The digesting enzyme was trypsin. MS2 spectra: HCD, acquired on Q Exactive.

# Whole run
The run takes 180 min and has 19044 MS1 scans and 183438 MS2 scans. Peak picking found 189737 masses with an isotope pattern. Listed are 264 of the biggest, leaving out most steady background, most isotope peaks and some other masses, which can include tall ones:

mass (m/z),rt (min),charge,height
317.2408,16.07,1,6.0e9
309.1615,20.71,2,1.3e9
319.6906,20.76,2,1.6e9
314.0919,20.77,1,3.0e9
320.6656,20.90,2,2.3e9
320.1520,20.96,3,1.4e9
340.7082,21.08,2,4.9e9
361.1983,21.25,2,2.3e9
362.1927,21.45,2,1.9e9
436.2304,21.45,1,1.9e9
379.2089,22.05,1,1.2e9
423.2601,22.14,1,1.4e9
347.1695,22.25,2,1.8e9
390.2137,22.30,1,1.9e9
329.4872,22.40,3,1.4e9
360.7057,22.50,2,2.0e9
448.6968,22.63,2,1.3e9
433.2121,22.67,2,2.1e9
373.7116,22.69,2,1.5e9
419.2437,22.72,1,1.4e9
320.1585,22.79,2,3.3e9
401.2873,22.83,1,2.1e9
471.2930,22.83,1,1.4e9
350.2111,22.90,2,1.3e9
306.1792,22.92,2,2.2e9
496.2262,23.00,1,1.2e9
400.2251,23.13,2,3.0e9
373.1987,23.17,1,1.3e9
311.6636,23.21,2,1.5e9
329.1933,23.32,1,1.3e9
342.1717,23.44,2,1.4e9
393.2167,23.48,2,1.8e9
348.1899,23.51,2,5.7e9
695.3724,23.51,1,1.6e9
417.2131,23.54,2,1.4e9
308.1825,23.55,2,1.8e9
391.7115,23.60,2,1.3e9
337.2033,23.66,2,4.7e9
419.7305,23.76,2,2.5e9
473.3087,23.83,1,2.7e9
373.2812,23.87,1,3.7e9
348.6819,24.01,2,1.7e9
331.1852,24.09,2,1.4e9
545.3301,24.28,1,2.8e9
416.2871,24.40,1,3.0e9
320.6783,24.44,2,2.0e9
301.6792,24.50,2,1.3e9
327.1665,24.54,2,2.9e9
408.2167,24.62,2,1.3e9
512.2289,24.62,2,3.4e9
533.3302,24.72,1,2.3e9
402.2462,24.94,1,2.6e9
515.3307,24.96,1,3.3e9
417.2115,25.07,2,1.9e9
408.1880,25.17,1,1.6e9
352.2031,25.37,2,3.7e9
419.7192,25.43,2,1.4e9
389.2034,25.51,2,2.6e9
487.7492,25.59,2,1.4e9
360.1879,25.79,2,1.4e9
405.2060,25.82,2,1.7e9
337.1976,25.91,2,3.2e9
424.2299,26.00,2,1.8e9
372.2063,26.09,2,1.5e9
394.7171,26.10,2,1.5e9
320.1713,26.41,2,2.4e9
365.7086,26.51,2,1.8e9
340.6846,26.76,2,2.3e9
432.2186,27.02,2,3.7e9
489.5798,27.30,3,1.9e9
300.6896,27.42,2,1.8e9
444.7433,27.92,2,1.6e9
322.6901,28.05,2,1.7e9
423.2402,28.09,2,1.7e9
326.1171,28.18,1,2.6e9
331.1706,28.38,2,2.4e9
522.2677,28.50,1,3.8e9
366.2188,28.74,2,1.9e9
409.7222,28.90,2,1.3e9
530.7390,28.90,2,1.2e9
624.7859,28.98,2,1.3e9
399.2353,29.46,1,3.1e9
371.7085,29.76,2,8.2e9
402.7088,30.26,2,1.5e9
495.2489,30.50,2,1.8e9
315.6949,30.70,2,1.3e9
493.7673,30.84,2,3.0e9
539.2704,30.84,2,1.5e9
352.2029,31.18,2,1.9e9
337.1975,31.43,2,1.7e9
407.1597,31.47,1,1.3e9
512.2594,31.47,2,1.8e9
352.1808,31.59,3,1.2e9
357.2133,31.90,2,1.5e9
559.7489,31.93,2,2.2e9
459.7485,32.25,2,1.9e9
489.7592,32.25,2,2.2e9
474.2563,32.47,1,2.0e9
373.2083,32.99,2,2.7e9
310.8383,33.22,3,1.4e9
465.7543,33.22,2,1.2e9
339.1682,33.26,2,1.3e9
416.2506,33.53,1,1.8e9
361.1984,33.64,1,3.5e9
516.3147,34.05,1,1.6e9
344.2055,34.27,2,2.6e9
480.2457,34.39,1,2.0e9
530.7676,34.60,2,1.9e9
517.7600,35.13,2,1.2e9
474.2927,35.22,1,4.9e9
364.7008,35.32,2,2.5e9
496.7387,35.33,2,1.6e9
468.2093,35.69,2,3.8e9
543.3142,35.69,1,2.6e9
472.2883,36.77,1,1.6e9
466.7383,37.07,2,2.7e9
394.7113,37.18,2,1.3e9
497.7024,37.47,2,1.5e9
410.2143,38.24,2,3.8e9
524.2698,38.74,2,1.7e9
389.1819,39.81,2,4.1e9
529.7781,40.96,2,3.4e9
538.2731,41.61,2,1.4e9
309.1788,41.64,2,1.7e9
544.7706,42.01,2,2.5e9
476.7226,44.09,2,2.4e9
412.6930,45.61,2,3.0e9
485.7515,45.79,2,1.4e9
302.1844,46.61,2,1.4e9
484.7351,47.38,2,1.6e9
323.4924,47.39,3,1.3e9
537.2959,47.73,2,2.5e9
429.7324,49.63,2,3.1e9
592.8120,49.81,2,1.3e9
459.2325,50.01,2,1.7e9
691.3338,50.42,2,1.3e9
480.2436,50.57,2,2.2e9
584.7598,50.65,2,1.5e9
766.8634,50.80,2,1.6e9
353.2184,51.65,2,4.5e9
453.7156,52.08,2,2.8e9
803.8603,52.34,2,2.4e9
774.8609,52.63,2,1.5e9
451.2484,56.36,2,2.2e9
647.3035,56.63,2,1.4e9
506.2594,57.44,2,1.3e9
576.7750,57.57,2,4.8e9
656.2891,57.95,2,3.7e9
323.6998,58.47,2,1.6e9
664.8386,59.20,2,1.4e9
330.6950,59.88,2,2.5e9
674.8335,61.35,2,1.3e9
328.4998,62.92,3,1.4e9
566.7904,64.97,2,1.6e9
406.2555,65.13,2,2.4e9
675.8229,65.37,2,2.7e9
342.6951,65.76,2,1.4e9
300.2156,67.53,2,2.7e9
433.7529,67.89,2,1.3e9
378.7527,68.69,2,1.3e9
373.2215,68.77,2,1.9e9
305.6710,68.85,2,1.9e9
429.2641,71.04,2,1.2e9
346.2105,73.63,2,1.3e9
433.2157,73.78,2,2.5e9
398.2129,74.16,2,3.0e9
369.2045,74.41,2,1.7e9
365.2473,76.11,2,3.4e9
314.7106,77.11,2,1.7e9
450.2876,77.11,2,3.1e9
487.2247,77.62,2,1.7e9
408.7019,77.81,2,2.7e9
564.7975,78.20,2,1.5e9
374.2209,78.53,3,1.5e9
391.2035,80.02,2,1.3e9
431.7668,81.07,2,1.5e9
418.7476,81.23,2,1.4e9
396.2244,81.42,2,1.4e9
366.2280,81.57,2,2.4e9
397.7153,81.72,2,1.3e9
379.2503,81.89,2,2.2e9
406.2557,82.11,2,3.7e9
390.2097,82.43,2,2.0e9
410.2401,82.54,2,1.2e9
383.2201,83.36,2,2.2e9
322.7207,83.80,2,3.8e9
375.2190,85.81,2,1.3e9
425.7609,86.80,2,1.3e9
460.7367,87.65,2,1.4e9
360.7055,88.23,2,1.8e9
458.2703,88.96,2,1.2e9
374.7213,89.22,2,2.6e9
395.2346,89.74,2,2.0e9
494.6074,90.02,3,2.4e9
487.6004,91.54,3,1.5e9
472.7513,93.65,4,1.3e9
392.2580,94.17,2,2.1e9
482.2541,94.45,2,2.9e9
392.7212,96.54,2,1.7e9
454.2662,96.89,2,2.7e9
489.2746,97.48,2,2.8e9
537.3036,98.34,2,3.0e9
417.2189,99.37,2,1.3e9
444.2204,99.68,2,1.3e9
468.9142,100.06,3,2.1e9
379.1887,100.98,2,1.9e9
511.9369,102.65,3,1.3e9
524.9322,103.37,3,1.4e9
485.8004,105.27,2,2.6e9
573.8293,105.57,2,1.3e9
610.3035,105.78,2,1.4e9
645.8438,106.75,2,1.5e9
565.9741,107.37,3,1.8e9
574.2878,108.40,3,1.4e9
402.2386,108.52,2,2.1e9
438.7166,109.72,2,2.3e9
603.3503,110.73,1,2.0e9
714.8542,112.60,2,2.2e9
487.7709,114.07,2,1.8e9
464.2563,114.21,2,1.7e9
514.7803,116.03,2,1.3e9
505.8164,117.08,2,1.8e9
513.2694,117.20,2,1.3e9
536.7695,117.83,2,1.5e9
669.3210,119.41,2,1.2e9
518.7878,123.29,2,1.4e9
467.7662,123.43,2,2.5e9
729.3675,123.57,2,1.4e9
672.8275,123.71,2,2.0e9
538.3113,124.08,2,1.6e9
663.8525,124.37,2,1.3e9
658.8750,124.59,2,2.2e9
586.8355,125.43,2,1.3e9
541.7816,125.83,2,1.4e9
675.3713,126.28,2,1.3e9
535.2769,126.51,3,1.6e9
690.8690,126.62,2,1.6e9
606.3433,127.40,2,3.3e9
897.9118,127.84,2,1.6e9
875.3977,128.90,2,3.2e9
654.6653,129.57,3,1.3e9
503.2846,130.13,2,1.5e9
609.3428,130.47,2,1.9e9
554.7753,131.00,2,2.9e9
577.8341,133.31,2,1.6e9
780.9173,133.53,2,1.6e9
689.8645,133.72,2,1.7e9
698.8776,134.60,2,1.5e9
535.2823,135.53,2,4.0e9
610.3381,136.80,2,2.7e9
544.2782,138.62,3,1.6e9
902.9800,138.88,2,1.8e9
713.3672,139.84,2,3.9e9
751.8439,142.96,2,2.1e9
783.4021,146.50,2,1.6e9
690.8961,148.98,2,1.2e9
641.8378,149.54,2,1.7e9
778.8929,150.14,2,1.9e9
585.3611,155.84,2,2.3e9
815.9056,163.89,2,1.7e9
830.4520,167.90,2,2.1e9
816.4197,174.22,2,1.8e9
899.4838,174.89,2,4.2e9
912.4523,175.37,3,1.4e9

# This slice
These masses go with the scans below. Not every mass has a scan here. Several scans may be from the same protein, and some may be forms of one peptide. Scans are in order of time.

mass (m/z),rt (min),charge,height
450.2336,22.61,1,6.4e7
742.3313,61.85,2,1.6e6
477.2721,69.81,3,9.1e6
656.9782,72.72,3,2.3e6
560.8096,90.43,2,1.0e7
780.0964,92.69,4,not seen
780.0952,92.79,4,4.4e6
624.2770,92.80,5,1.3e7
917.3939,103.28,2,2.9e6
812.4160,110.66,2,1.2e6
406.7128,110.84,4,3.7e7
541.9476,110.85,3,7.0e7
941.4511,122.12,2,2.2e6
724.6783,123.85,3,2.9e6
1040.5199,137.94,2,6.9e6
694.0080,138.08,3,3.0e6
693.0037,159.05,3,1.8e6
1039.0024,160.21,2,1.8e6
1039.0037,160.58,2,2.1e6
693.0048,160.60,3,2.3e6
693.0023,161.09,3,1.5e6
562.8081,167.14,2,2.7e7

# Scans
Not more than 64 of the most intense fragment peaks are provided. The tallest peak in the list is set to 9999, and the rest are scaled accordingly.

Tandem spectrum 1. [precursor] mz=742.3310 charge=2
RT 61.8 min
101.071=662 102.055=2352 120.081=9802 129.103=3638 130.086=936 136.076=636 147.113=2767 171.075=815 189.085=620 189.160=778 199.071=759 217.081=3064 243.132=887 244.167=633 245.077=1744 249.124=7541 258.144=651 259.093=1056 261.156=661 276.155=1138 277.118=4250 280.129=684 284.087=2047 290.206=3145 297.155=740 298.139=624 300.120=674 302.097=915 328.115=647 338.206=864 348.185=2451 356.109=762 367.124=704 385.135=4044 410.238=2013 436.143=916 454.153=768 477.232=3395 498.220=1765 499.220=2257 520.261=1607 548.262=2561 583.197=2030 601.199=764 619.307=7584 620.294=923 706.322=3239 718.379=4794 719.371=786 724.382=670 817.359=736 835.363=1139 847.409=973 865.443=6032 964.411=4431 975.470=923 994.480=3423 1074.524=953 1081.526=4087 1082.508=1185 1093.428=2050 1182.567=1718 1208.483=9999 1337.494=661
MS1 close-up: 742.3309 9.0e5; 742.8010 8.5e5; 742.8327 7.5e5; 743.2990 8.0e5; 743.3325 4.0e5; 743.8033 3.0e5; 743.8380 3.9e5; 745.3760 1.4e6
Hits:
* EGDTSEFVAAESNK (confidence 98%)
Protein: BTB/POZ domain-containing protein 8 (A0A8V0ZNI0)
Ions assigned: 120.081 immonium F, 619.307 y6, 249.124 int. EF-28, 865.443 y8, 718.379 y7, 277.118 int. EF, 1081.526 y10, 385.135 b4-18, 129.103 y1-18, 994.480 y9, 477.232 y4, 217.081 int. DT, 147.113 y1, 548.262 y5, 348.185 y3, 102.055 a1, 284.087 b3-18, 1182.567 y11, 130.086 y1-17, 302.097 b3, 171.075 int. TS-18, 601.199 b6-18, 199.071 int. DT-18, 261.156 y2, 189.085 int. TS

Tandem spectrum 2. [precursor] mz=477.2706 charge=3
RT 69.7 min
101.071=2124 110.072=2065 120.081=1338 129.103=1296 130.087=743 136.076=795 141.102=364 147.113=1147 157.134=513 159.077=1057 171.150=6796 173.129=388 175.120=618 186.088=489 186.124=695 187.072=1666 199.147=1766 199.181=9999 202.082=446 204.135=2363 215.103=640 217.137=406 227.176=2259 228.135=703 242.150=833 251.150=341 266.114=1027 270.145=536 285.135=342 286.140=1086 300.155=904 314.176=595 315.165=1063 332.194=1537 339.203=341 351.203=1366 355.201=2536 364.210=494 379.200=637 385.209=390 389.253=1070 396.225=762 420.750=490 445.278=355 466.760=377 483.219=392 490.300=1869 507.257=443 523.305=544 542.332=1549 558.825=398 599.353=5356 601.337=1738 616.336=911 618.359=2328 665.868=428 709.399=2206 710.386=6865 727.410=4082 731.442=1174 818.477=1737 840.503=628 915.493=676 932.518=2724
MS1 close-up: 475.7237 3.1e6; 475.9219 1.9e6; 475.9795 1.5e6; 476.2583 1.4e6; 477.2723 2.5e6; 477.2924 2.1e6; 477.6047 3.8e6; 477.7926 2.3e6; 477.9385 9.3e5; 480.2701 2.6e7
Hits:
* VVDALNSIQTK[+57.0215]GK (confidence 90%)
Protein: Carbonic anhydrase 2 (CA2, P07630)
Ions assigned: 171.150 a2, 932.518 y8, 204.135 y2, 618.359 y5, 101.071 immonium Q, 490.300 y4, 199.147 b2, 601.337 y5-17, 818.477 y7, 129.103 y1-18, 731.442 y6, 147.113 y1, 286.140 int. VDA, 389.253 y3, 315.165 int. LNS, 616.336 y11^2, 300.155 int. DAL, 130.087 y1-17, 186.124 y2-18, 915.493 y8-17, 523.305 y9^2, 665.868 y12^2, 558.825 y10^2, 385.209 b4, 466.760 y8^2

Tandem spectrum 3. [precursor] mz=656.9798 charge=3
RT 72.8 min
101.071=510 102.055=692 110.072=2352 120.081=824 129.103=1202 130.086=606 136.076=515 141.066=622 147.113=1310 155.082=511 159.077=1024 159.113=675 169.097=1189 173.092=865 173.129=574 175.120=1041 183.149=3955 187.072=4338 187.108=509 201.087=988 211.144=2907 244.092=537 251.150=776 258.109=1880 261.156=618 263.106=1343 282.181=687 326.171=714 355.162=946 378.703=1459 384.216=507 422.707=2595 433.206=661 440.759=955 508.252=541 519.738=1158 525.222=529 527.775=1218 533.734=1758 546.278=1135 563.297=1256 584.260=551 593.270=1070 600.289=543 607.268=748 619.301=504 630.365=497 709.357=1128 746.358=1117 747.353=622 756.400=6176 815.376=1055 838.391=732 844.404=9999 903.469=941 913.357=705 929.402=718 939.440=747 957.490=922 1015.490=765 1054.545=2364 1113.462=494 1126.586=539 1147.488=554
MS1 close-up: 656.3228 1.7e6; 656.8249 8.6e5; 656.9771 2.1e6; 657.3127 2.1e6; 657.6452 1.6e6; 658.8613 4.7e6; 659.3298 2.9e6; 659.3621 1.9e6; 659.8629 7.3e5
Hits:
* NGPAHWHEHFPIANGER (confidence 80%)
* other (confidence 20%)
Protein: Carbonic anhydrase 2 (CA2, P07630), if the peptide is right
Ions assigned: 756.400 y7, 110.072 immonium H, 533.734 b9^2, 378.703 y7^2, 175.120 y1, 903.469 y8, 120.081 immonium F, 607.268 b10^2, 929.402 b8, 102.055 immonium E, 282.181 int. PIA, 525.222 b9-17^2

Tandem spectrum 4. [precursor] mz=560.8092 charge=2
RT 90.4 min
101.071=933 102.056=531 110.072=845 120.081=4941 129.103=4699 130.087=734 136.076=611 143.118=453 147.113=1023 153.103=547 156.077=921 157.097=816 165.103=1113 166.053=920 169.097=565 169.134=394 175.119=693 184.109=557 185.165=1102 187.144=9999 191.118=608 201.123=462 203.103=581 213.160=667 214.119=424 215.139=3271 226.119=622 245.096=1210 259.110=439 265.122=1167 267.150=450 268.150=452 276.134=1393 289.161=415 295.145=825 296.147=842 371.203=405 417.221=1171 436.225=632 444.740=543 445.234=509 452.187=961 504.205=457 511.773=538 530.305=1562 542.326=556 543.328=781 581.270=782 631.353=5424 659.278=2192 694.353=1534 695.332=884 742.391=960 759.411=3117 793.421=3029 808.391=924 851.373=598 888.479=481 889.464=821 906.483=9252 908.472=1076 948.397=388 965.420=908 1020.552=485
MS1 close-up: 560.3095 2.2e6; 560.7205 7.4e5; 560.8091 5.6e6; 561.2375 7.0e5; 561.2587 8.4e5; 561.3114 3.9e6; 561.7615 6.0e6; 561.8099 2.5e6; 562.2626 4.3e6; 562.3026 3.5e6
Hits:
* TIFQTIQNR (confidence 99%)
Protein: Importin 7 (IPO7, F1NBA8)
Ions assigned: 187.144 a2, 906.483 y7, 631.353 y5, 120.081 immonium F, 215.139 b2, 759.411 y6, 530.305 y4, 276.134 int. FQ, 417.221 y3, 742.391 y6-17, 101.071 immonium Q, 175.119 y1, 444.740 y7-18^2, 445.234 y7-17^2, 289.161 y2, 371.203 y6-18^2

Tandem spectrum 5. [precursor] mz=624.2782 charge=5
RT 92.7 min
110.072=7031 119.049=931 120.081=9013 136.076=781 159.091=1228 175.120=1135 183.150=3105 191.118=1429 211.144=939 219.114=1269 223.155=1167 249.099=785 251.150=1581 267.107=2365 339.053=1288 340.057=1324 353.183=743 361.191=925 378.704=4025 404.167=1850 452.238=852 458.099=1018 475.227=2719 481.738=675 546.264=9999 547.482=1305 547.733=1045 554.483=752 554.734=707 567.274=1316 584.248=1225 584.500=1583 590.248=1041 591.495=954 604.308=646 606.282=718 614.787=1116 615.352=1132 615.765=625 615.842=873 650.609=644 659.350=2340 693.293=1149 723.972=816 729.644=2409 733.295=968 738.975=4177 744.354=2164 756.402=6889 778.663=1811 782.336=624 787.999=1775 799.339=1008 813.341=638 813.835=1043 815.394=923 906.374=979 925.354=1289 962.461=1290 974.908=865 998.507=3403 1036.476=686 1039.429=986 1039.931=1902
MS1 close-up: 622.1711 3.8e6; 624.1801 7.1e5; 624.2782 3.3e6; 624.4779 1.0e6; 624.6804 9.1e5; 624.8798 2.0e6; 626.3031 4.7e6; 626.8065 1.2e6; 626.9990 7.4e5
Hits:
* [+42.0106]-SHHWGYDSHNGPAHWHEHFPIANGER (confidence 99%)
Protein: Carbonic anhydrase 2 (CA2, P07630)
Ions assigned: 546.264 y5, 120.081 immonium F, 110.072 immonium H, 756.402 y7, 738.975 b18^3, 378.704 y7^2, 183.150 int. PI-28, 475.227 y4, 267.107 b2, 659.350 y6, 1039.931 b17^2 M+1, 404.167 b3, 787.999 b19^3, 925.354 b7, 159.091 immonium W, 693.293 b17^3, 175.120 y1, 590.248 b4, 1039.429 b17^2, 906.374 b15^2, 211.144 int. PI, 815.394 y13^2, 974.908 b16^2, 452.238 y8^2, 249.099 b2-18, 136.076 immonium Y, 813.341 b14^2

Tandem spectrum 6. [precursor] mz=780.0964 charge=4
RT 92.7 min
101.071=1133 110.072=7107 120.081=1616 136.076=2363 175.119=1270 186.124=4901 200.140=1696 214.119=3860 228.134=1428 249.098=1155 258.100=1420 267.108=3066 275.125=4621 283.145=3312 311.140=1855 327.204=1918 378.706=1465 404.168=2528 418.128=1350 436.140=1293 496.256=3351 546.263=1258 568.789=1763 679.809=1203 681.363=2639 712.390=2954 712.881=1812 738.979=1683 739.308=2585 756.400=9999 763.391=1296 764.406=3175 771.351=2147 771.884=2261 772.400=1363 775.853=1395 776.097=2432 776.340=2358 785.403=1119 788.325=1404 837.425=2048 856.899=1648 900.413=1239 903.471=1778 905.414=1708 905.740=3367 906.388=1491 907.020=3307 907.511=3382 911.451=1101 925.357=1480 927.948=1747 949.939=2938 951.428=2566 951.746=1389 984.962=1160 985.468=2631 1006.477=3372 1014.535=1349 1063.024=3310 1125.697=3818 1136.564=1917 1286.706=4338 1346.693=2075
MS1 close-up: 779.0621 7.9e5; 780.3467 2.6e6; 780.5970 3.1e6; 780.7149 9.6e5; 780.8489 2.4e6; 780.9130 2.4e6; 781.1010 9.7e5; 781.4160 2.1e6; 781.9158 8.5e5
Same neutral mass as scan 5, at another charge and at about the same time. The peaks in common include that scan's b3, b7, b15^2, b18^3, y1, y5, y7 and y7^2.
Hits:
* [+42.0106]-SHHWGYDSHNGPAHWHEHFPIANGER (confidence 90%)
Protein: Carbonic anhydrase 2 (CA2, P07630)
Ions assigned: 756.400 y7, 110.072 immonium H, 267.108 b2, 985.468 y17^2 M+1, 739.308 b18^3 M+1, 404.168 b3, 776.097 precursor-17^4 M+1, 136.076 immonium Y, 903.471 y8, 927.948 y16^2, 905.414 y23^3, 738.979 b18^3, 120.081 immonium F, 906.388 b15^2, 925.357 b7, 378.706 y7^2, 775.853 precursor-17^4, 175.119 y1, 546.263 y5, 984.962 y17^2, 249.098 b2-18

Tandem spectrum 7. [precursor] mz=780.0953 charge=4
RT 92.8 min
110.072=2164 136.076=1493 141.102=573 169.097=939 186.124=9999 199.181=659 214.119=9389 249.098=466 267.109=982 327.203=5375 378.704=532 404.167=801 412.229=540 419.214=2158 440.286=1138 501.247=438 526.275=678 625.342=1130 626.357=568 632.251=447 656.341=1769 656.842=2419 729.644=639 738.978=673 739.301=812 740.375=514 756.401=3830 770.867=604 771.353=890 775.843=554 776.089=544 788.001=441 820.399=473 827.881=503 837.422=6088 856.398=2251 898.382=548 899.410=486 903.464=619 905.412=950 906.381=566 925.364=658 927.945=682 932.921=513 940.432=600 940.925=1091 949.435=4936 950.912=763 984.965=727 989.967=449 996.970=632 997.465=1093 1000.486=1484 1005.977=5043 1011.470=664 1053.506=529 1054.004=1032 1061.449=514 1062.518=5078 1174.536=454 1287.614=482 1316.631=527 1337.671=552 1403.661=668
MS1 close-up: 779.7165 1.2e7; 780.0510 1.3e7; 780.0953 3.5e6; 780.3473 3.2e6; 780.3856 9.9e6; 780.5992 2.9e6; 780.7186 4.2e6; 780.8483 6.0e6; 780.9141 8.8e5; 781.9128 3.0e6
Same neutral mass as scan 5, in a different charge state and at about the same time. Shared peaks include that scan's b2, b3, b7, b15^2, b18^3, b19^3, y7 and y7^2.
Hits:
* [+42.0106]-SHHWGYDSHNGPAHWHEHFPIANGER (confidence 90%)
Protein: Carbonic anhydrase 2 (CA2, P07630)
Ions assigned: 756.401 y7, 110.072 immonium H, 136.076 immonium Y, 1054.004 y18^2 M+1, 267.109 b2, 905.412 y23^3, 404.167 b3, 984.965 y17^2, 927.945 y16^2, 738.978 b18^3, 925.364 b7, 903.464 y8, 906.381 b15^2, 775.843 precursor-17^4, 776.089 precursor-17^4 M+1, 378.704 y7^2, 1053.506 y18^2, 249.098 b2-18, 632.251 b10^2, 788.001 b19^3

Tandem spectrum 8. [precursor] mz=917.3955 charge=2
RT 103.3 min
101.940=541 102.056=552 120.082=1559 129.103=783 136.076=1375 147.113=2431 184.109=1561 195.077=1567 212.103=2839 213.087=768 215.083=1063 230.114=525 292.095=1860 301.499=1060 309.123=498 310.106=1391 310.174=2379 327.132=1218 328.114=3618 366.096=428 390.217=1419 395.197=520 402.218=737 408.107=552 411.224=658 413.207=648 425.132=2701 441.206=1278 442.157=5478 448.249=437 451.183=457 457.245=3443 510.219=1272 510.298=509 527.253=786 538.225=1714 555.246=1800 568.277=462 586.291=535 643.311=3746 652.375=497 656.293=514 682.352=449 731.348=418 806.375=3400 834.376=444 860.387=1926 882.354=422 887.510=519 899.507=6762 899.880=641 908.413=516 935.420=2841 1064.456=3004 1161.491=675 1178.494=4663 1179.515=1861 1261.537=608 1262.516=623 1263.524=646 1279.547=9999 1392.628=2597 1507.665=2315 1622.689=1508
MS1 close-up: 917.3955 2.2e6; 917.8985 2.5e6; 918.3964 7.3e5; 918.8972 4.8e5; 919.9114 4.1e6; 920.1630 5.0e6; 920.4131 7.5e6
Hits: unassigned

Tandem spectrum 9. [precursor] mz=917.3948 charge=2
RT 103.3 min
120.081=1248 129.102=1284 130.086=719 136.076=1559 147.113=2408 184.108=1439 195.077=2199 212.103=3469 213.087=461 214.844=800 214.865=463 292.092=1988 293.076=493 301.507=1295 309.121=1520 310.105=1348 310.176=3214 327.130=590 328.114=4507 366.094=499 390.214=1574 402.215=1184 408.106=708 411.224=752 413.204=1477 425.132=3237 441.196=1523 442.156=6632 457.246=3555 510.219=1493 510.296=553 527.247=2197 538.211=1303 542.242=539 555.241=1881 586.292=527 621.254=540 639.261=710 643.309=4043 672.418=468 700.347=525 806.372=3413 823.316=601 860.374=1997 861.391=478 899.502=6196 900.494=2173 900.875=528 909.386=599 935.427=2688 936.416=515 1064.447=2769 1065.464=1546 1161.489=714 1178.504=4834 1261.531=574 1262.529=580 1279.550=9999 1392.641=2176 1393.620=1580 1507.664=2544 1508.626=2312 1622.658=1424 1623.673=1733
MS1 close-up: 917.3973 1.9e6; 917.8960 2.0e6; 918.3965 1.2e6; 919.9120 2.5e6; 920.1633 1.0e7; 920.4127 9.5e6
Hits: no peptide assigned

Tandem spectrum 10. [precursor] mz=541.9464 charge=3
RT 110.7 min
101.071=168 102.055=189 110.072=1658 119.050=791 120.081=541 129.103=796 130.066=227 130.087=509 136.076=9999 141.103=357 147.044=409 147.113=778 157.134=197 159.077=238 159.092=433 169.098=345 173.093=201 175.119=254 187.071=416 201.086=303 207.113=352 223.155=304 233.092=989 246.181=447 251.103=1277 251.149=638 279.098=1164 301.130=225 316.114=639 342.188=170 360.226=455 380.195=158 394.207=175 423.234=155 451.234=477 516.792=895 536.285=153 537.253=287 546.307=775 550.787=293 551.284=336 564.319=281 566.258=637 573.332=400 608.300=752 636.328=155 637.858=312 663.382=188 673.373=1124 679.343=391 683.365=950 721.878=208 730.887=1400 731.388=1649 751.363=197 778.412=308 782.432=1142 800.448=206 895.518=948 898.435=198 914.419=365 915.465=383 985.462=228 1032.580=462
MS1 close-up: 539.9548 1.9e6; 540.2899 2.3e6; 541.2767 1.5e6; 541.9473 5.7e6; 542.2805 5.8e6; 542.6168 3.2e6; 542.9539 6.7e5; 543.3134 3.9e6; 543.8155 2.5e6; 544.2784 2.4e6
Hits:
* YDAELHIVHWNVK (confidence 99%)
Protein: Carbonic anhydrase 2 (CA2, P07630)
Ions assigned: 136.076 immonium Y, 110.072 immonium H, 731.388 y12^2 M+1, 730.887 y12^2, 251.103 a2, 279.098 b2, 782.432 y6, 673.373 y11^2, 683.365 y5, 895.518 y7, 516.792 y8^2, 129.103 y1-18, 147.113 y1, 546.307 y4, 316.114 int. DAE, 251.149 int. LH, 130.087 y1-17, 451.234 int. AELH, 1032.580 y8, 360.226 y3, 246.181 y2, 159.092 immonium W, 187.071 int. DA, 573.332 y9^2, 637.858 y10^2, 223.155 int. LH-28, 201.086 int. AE, 159.077 int. DA-28, 301.130 int. WN, 721.878 y12-18^2, 173.093 int. AE-28, 102.055 immonium E, 342.188 y5^2, 380.195 int. ELH

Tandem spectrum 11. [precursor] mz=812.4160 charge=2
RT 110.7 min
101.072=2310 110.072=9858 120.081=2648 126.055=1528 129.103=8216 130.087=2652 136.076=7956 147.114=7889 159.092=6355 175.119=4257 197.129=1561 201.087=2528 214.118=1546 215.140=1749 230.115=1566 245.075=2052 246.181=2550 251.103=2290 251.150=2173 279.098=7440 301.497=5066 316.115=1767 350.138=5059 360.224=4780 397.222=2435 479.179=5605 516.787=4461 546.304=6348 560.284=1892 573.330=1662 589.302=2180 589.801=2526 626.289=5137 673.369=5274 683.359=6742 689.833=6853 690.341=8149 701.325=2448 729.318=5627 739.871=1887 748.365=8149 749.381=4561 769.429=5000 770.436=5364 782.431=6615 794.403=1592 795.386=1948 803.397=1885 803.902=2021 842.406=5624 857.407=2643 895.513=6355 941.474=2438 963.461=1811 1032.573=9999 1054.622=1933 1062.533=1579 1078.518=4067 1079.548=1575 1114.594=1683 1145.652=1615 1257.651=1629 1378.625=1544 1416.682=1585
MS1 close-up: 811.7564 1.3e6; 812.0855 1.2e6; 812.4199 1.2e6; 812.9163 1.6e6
Same neutral mass as scan 10, in a different charge state and at about the same time. Recurring here: that scan's y4, y5, y6, y7, y8, y8^2, y9^2 and y11^2.
Hits:
* YDAELHIVHWNVK (confidence 99%)
Protein: Carbonic anhydrase 2 (CA2, P07630)
Ions assigned: 1032.573 y8, 110.072 immonium H, 129.103 y1-18, 136.076 immonium Y, 147.114 y1, 279.098 b2, 689.833 b11^2, 683.359 y5, 782.431 y6, 159.092 immonium W, 895.513 y7, 546.304 y4, 729.318 b6, 842.406 b7, 479.179 b4, 673.369 y11^2, 350.138 b3, 360.224 y3, 516.787 y8^2, 1078.518 b9, 130.087 y1-17, 246.181 y2, 201.087 int. AE, 701.325 a6, 941.474 b8, 251.103 a2, 251.150 int. LH, 803.902 precursor-17^2, 803.397 precursor-18^2, 316.115 int. DAE, 573.330 y9^2, 1257.651 y10-17, 1145.652 y9, 214.118 int. NV

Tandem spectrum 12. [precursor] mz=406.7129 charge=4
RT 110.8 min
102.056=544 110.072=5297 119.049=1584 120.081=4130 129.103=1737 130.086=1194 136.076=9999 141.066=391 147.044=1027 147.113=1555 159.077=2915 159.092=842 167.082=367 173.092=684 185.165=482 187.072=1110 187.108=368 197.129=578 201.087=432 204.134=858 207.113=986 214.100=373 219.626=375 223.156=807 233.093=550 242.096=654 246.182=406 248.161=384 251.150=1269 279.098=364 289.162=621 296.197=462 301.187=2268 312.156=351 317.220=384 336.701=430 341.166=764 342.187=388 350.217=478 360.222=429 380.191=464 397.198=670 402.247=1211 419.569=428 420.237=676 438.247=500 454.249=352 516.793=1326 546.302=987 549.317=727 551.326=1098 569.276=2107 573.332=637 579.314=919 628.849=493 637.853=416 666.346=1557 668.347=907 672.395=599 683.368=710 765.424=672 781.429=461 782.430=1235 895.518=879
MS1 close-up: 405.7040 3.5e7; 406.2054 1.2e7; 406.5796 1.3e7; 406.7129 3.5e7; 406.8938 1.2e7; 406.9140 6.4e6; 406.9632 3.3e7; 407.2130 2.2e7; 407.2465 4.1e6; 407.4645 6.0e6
The same neutral mass as scan 11, in a different charge state and at about the same time. The peaks in common include scan 11's y2, y3, y4, y5, y6, y7, y8^2 and y9^2.
Hits:
* YDAELHIVHWNVK (confidence 99%)
Protein: Carbonic anhydrase 2 (CA2, P07630)
Ions assigned: 136.076 immonium Y, 110.072 immonium H, 159.077 int. DA-28, 129.103 y1-18, 666.346 y5-17, 147.113 y1, 516.793 y8^2, 251.150 int. LH, 782.430 y6, 130.086 y1-17, 187.072 int. DA, 546.302 y4, 895.518 y7, 159.092 immonium W, 223.156 int. LH-28, 683.368 y5, 173.092 int. AE-28, 573.332 y9^2, 102.056 immonium E, 628.849 y10-18^2, 350.217 int. HIV, 380.191 int. ELH, 201.087 int. AE, 360.222 y3, 637.853 y10^2, 246.182 y2, 342.187 y5^2, 279.098 b2

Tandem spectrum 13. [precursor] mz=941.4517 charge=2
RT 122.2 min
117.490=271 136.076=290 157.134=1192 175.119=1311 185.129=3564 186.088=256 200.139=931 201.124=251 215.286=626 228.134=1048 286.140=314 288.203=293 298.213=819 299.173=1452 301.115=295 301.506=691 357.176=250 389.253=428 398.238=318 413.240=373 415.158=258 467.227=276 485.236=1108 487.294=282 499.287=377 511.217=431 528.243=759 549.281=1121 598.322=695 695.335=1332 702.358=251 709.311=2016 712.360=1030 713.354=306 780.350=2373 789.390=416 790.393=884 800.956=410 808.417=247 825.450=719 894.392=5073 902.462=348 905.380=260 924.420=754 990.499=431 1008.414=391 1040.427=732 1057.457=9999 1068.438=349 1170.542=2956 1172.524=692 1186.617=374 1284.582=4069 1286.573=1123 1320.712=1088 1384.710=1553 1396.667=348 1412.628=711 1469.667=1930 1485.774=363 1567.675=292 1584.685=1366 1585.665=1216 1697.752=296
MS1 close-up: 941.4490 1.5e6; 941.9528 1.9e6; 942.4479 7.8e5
Hits:
* LALDGQNIYNAC[+57.0215]C[+57.0215]TLR (confidence 99%)
Protein: Polypyrimidine tract-binding protein 2 (PTBP2, Q9UKA9, Homo sapiens)
Ions assigned: 1057.457 y8, 894.392 y7, 1284.582 y10, 185.129 b2, 1170.542 y9, 780.350 y6, 709.311 y5, 1469.667 y12, 1584.685 y13, 695.335 b7-17, 175.119 y1, 157.134 a2, 549.281 y4, 228.134 int. NI, 712.360 b7, 200.139 int. NI-28, 298.213 b3, 1040.427 y8-17, 825.450 b8, 1412.628 y11, 598.322 b6, 389.253 y3, 413.240 b4, 286.140 int. LDG, 301.115 int. DGQ, 288.203 y2, 1567.675 y13-17, 136.076 immonium Y, 415.158 int. DGQN, 186.088 int. GQ, 357.176 int. ALDG, 808.417 b8-17

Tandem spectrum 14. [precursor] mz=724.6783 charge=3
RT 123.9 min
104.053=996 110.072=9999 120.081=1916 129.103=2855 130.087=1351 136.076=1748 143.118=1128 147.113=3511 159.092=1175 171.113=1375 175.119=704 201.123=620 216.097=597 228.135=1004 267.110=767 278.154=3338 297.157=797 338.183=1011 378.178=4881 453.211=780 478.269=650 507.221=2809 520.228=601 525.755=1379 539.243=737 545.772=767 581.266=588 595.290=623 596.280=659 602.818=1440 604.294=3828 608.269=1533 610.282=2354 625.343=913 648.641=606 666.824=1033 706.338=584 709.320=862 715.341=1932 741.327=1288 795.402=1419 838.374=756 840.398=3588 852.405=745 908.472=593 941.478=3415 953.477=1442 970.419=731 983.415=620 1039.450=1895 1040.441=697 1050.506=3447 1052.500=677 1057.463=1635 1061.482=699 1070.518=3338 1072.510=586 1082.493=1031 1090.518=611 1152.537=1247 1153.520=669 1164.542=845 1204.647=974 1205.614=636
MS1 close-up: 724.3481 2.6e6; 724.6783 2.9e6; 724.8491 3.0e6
Hits:
* LDSHQWSEVHLVMAGGYDK (confidence 99%)
Protein: Alpha-1,3/1,6-mannosyltransferase ALG2 (ALG2, A0A8V0XY52)
Ions assigned: 110.072 immonium H, 840.398 y8, 147.113 y1, 129.103 y1-18, 610.282 y6, 136.076 immonium Y, 953.477 y9, 130.087 y1-17, 741.327 y7, 159.092 immonium W, 666.824 b11^2, 1082.493 b9, 104.053 immonium M, 453.211 b4, 545.772 y10^2, 539.243 y5, 201.123 a2, 983.415 b8, 1090.518 y10, 648.641 y17^3, 581.266 b5, 1072.510 y10-18

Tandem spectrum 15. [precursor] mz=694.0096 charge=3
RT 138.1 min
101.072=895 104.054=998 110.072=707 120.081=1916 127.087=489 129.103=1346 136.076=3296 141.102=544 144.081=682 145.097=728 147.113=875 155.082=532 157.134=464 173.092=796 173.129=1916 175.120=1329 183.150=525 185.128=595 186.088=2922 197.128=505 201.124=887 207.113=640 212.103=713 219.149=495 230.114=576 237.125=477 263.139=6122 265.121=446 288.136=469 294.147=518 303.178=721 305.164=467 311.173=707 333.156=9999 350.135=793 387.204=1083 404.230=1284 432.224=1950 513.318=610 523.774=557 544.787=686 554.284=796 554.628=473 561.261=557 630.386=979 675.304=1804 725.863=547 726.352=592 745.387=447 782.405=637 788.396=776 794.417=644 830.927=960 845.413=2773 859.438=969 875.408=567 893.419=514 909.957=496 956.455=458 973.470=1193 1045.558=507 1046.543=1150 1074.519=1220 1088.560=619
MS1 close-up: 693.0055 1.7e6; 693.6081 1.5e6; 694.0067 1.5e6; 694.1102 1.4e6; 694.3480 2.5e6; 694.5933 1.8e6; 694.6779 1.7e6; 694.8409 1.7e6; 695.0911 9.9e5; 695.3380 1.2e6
Hits:
* NPVW[+3.9949]YQTLTQGLNEEQR (confidence 85%)
* other (confidence 15%)
Protein: Importin 7 (IPO7, F1NBA8)
Ions assigned: 136.076 immonium Y, 845.413 y7, 432.224 y3, 675.304 y5, 175.120 y1, 1074.519 y9, 973.470 y8, 387.204 int. PVW[+3.9949], 101.072 immonium Q, 788.396 y6, 303.178 y2, 212.103 b2, 311.173 b3, 875.408 b7-18, 561.261 y4, 294.147 b3-17, 893.419 b7, 956.455 y8-17

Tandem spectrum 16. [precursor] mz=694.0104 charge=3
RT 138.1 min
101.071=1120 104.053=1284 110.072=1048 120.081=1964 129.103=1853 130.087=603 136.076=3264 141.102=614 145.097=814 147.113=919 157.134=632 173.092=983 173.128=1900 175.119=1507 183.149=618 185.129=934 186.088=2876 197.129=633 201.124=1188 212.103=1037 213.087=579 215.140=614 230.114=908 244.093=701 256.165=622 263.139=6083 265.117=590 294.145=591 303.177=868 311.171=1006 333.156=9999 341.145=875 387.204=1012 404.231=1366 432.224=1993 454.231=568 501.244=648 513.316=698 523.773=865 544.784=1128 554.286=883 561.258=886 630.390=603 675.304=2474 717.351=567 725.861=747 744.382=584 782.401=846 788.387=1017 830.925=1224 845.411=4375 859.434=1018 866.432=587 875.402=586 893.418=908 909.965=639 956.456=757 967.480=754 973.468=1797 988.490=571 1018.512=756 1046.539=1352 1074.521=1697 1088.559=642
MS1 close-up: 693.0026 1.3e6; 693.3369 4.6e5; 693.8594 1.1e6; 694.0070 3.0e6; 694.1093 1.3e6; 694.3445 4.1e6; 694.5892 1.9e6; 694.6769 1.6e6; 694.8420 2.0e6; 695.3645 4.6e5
The same precursor as scan 15 and at about the same time. Shared peaks include scan 15's y2, y3, y4, y5, y6, y7, y8 and y9.
Hits:
* NPVW[+3.9949]YQTLTQGLNEEQR (confidence 90%)
Protein: Importin 7 (IPO7, F1NBA8)
Ions assigned: 845.411 y7, 136.076 immonium Y, 675.304 y5, 432.224 y3, 973.468 y8, 1074.521 y9, 175.119 y1, 101.071 immonium Q, 212.103 b2, 788.387 y6, 387.204 int. PVW[+3.9949], 311.171 b3, 893.418 b7, 561.258 y4, 303.177 y2, 956.456 y8-17, 501.244 b4, 294.145 b3-17, 875.402 b7-18, 988.490 b8-18

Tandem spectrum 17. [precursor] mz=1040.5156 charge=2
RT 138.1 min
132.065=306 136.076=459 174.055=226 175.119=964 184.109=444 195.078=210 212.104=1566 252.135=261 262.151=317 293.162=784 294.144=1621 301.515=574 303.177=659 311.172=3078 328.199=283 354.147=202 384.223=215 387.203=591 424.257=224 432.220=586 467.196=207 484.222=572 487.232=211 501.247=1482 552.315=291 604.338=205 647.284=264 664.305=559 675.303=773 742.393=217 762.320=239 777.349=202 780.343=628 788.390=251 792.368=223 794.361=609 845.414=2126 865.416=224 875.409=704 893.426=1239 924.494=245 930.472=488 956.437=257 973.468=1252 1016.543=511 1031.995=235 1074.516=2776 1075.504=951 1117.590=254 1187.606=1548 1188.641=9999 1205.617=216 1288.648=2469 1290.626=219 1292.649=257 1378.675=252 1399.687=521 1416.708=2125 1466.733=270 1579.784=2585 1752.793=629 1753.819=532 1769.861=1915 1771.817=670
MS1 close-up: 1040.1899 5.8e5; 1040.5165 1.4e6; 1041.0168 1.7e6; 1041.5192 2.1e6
The same neutral mass as scan 16, at another charge and at about the same time. Recurring here: that scan's y1, y2, y3, y5, y6, y7, y8 and y9.
Hits:
* NPVW[+3.9949]YQTLTQGLNEEQR (confidence 90%)
Protein: Importin 7 (IPO7, F1NBA8)
Ions assigned: 311.172 b3, 1074.516 y9, 1579.784 y13, 1288.648 y11, 845.414 y7, 1416.708 y12, 1769.861 y14, 294.144 b3-17, 212.104 b2, 1187.606 y10, 501.247 b4, 973.468 y8, 893.426 b7, 175.119 y1, 293.162 b3-18, 675.303 y5, 875.409 b7-18, 303.177 y2, 1752.793 y14-17, 387.203 int. PVW[+3.9949], 432.220 y3, 484.222 b4-17, 664.305 b5, 1399.687 y12-17, 136.076 immonium Y, 184.109 a2, 647.284 b5-17, 956.437 y8-17, 1292.649 b11, 788.390 y6, 1031.995 precursor-17^2, 865.416 a7, 792.368 b6, 487.232 y8^2, 195.078 b2-17, 354.147 int. W[+3.9949]Y

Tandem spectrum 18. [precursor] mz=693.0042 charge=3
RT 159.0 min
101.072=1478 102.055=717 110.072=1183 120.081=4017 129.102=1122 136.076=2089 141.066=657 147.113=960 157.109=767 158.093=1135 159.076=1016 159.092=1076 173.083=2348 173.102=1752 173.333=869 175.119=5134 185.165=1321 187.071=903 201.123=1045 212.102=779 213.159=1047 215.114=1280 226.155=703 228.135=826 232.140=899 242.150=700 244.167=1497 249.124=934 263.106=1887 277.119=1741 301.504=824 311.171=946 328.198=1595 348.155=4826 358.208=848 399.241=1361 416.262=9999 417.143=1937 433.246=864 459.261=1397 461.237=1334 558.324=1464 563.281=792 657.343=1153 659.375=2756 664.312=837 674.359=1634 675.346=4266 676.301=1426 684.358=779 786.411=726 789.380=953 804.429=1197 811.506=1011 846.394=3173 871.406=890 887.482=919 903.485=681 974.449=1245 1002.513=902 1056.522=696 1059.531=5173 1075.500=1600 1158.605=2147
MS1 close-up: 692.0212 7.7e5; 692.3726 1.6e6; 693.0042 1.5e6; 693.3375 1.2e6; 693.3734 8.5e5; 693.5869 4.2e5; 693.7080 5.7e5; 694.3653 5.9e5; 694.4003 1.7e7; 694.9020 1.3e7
Against scan 15, the neutral mass is about 3.02 Da lighter. The peaks in common include that scan's b2, b3 and y1.
Hits:
* NPVWYQTLTQGLN[+0.9840]EEQR (confidence 60%)
* NPVWYQTLTQGLNEEQ[+0.9840]R (confidence 40%)
Localization is not certain.
Protein: Importin 7 (IPO7, F1NBA8)
Ions assigned for the first candidate: 175.119 y1, 846.394 y7, 136.076 immonium Y, 1075.500 y9, 101.072 immonium Q, 676.301 y5, 974.449 y8, 158.093 y1-17, 159.092 immonium W, 789.380 y6, 311.171 b3, 1002.513 b8, 871.406 b7-18, 212.102 b2, 157.109 y1-18, 102.055 immonium E

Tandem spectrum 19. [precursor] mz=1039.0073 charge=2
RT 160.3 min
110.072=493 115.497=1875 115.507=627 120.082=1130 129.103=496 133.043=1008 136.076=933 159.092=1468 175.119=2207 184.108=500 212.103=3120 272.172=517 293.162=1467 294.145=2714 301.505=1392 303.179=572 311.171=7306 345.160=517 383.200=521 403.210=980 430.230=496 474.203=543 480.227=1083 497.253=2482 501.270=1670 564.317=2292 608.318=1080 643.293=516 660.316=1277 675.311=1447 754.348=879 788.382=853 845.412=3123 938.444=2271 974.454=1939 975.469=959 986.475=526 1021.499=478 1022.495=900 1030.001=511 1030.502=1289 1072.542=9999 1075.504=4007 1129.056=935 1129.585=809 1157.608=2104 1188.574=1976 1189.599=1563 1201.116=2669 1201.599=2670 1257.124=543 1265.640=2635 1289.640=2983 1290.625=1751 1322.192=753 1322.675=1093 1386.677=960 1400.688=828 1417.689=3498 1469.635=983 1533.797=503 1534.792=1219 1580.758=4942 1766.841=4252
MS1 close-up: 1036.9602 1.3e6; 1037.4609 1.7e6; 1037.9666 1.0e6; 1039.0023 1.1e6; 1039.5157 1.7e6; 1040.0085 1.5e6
Relative to scan 15, this peptide measures about 3.01 Da lighter. The peaks in common include scan 15's b2, b3, y1, y2, y5 and y7.
Hits:
* NPVWYQTLTQ[+0.9840]GLNEEQR (confidence 99%)
Protein: Importin 7 (IPO7, F1NBA8)
Ions assigned: 311.171 b3, 1580.758 y13, 1766.841 y14, 1075.504 y9, 1417.689 y12, 845.412 y7, 212.103 b2, 294.145 b3-17, 497.253 b4, 175.119 y1, 1188.574 y10, 974.454 y8, 159.092 immonium W, 293.162 b3-18, 675.311 y5, 1030.502 precursor-17^2, 660.316 b5, 480.227 b4-17, 136.076 immonium Y, 788.382 b6, 1400.688 y12-17, 303.179 y2, 643.293 b5-17, 1030.001 precursor-18^2, 184.108 a2

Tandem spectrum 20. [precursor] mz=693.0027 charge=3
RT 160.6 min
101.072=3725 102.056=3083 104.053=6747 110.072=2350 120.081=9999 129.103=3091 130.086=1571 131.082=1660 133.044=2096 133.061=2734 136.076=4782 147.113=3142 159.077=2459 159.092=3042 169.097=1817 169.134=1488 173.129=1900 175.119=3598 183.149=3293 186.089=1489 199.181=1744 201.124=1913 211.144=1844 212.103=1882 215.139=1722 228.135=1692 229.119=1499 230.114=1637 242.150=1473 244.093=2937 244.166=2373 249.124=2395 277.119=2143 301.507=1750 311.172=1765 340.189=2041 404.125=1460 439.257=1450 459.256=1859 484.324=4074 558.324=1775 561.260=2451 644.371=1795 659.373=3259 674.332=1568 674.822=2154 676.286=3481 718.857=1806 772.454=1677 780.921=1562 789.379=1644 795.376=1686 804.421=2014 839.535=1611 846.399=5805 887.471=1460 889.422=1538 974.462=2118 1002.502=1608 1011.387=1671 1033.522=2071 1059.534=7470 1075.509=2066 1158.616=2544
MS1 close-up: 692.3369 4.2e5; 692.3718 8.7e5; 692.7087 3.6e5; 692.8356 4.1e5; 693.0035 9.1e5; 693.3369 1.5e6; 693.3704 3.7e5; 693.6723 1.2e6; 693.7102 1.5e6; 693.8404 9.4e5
Same neutral mass as scan 19, in a different charge state and at about the same time. A modification may sit on another residue here, which would move the fragments between the two sites. Shared peaks include that scan's b2, b3, y1, y8 and y9.
Hits:
* NPVWYQTLTQGLN[+0.9840]EEQR (confidence 95%)
Protein: Importin 7 (IPO7, F1NBA8)
Ions assigned: 846.399 y7, 136.076 immonium Y, 101.072 immonium Q, 175.119 y1, 676.286 y5, 102.056 immonium E, 159.092 immonium W, 561.260 y4, 974.462 y8, 1075.509 y9, 212.103 b2, 311.172 b3, 789.379 y6, 1002.502 b8, 674.332 int. PVWYQ, 889.422 b7

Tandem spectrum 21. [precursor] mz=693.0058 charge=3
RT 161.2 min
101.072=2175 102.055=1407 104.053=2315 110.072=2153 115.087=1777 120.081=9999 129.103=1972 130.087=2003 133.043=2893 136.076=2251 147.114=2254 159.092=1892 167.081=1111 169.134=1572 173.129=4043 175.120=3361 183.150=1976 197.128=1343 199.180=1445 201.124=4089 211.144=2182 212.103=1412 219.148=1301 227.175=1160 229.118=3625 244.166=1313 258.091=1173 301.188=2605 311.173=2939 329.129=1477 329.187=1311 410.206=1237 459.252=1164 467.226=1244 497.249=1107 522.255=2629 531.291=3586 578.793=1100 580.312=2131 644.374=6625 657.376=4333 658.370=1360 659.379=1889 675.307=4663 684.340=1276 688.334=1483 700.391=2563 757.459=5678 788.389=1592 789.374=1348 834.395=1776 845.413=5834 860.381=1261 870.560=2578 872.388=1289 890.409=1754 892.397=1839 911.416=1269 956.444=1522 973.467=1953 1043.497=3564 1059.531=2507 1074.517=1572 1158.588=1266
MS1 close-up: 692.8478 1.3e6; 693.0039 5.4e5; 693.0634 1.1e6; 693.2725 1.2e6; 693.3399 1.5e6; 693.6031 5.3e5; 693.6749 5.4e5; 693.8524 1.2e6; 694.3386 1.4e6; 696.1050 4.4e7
Same neutral mass as scan 19, at another charge. A modification may sit on another residue here, which would move the fragments between the two sites. Recurring here: scan 19's b2, b3, b4, y1, y5 and y7.
Hits:
* NPVWYQ[+0.9840]TLTQGLNEEQR (confidence 85%)
* other (confidence 15%)
Protein: Importin 7 (IPO7, F1NBA8)
Ions assigned: 845.413 y7, 675.307 y5, 175.120 y1, 311.173 b3, 136.076 immonium Y, 101.072 immonium Q, 973.467 y8, 159.092 immonium W, 890.409 b7, 788.389 y6, 1074.517 y9, 956.444 y8-17, 212.103 b2, 102.055 immonium E, 872.388 b7-18, 497.249 b4

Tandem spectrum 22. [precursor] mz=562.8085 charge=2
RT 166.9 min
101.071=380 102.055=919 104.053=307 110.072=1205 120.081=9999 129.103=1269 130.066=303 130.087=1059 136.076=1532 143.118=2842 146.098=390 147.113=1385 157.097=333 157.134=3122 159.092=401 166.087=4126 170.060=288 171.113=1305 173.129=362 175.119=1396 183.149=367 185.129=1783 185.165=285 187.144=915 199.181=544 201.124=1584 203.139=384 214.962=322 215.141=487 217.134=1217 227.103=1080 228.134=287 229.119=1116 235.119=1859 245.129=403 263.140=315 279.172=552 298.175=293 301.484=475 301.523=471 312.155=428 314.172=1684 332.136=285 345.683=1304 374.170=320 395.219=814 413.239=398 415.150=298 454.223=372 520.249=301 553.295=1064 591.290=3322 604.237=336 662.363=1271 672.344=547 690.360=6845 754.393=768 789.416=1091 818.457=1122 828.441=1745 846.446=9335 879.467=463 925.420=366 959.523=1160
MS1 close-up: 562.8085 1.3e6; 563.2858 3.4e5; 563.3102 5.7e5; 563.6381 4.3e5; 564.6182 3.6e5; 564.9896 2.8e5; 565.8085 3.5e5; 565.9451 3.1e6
Hits:
* HPDGLAVVGIF (confidence 99%)
Protein: Carbonic anhydrase 2 (CA2, P07630)
Ions assigned: 120.081 immonium F, 846.446 b9, 690.360 b7, 166.087 y1, 591.290 b6, 157.134 int. LA-28, 143.118 int. GL-28, 235.119 b2, 185.129 int. LA, 828.441 b9-18, 171.113 int. GL, 345.683 b7^2, 662.363 a7, 129.103 int. VG-28, 110.072 immonium H, 959.523 b10, 818.457 a9, 789.416 b8, 553.295 int. PDGLAV, 395.219 b8^2, 279.172 y2, 672.344 b7-18, 157.097 int. VG, 520.249 b5, 332.136 b3-18

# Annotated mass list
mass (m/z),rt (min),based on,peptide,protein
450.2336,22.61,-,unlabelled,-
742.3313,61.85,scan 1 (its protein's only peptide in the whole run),EGDTSEFVAAESNK,BTB/POZ domain-containing protein 8 (A0A8V0ZNI0) (rests on one peptide)
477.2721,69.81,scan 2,VVDALNSIQTK[+57.0215]GK,CA2
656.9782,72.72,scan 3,NGPAHWHEHFPIANGER (uncertain),"CA2, if the peptide is right"
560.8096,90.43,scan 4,TIFQTIQNR,IPO7
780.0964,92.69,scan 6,[+42.0106]-SHHWGYDSHNGPAHWHEHFPIANGER,CA2
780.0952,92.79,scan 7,[+42.0106]-SHHWGYDSHNGPAHWHEHFPIANGER,CA2
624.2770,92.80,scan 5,[+42.0106]-SHHWGYDSHNGPAHWHEHFPIANGER,CA2
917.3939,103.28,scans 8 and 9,unlabelled,-
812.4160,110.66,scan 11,YDAELHIVHWNVK,CA2
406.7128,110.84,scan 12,YDAELHIVHWNVK,CA2
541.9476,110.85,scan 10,YDAELHIVHWNVK,CA2
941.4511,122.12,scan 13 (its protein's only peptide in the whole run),LALDGQNIYNAC[+57.0215]C[+57.0215]TLR,PTBP2 (rests on one peptide)
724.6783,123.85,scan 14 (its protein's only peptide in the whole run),LDSHQWSEVHLVMAGGYDK,ALG2 (rests on one peptide)
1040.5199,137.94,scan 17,NPVW[+3.9949]YQTLTQGLNEEQR,IPO7
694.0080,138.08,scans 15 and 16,NPVW[+3.9949]YQTLTQGLNEEQR,IPO7
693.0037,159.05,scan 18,NPVWYQTLTQGLN[+0.9840]EEQR (site uncertain),IPO7
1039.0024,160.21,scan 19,NPVWYQTLTQ[+0.9840]GLNEEQR,IPO7
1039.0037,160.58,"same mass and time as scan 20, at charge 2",NPVWYQTLTQGLN[+0.9840]EEQR,IPO7
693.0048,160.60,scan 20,NPVWYQTLTQGLN[+0.9840]EEQR,IPO7
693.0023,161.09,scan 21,NPVWYQ[+0.9840]TLTQGLNEEQR,IPO7
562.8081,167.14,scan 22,HPDGLAVVGIF,CA2

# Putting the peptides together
- Scans 2, 5, 6, 7, 10, 11, 12 and 22: 4 peptides of Carbonic anhydrase 2 (CA2, P07630). These scans cover residues 2-27, 114-126, 136-146 and 159-171 of its 260 residues. Scan 3 may belong here too.
- Scans 4, 15, 16, 17, 18, 19, 20 and 21: 2 peptides of Importin 7 (IPO7, F1NBA8). These scans cover residues 964-989 of its 1038 residues.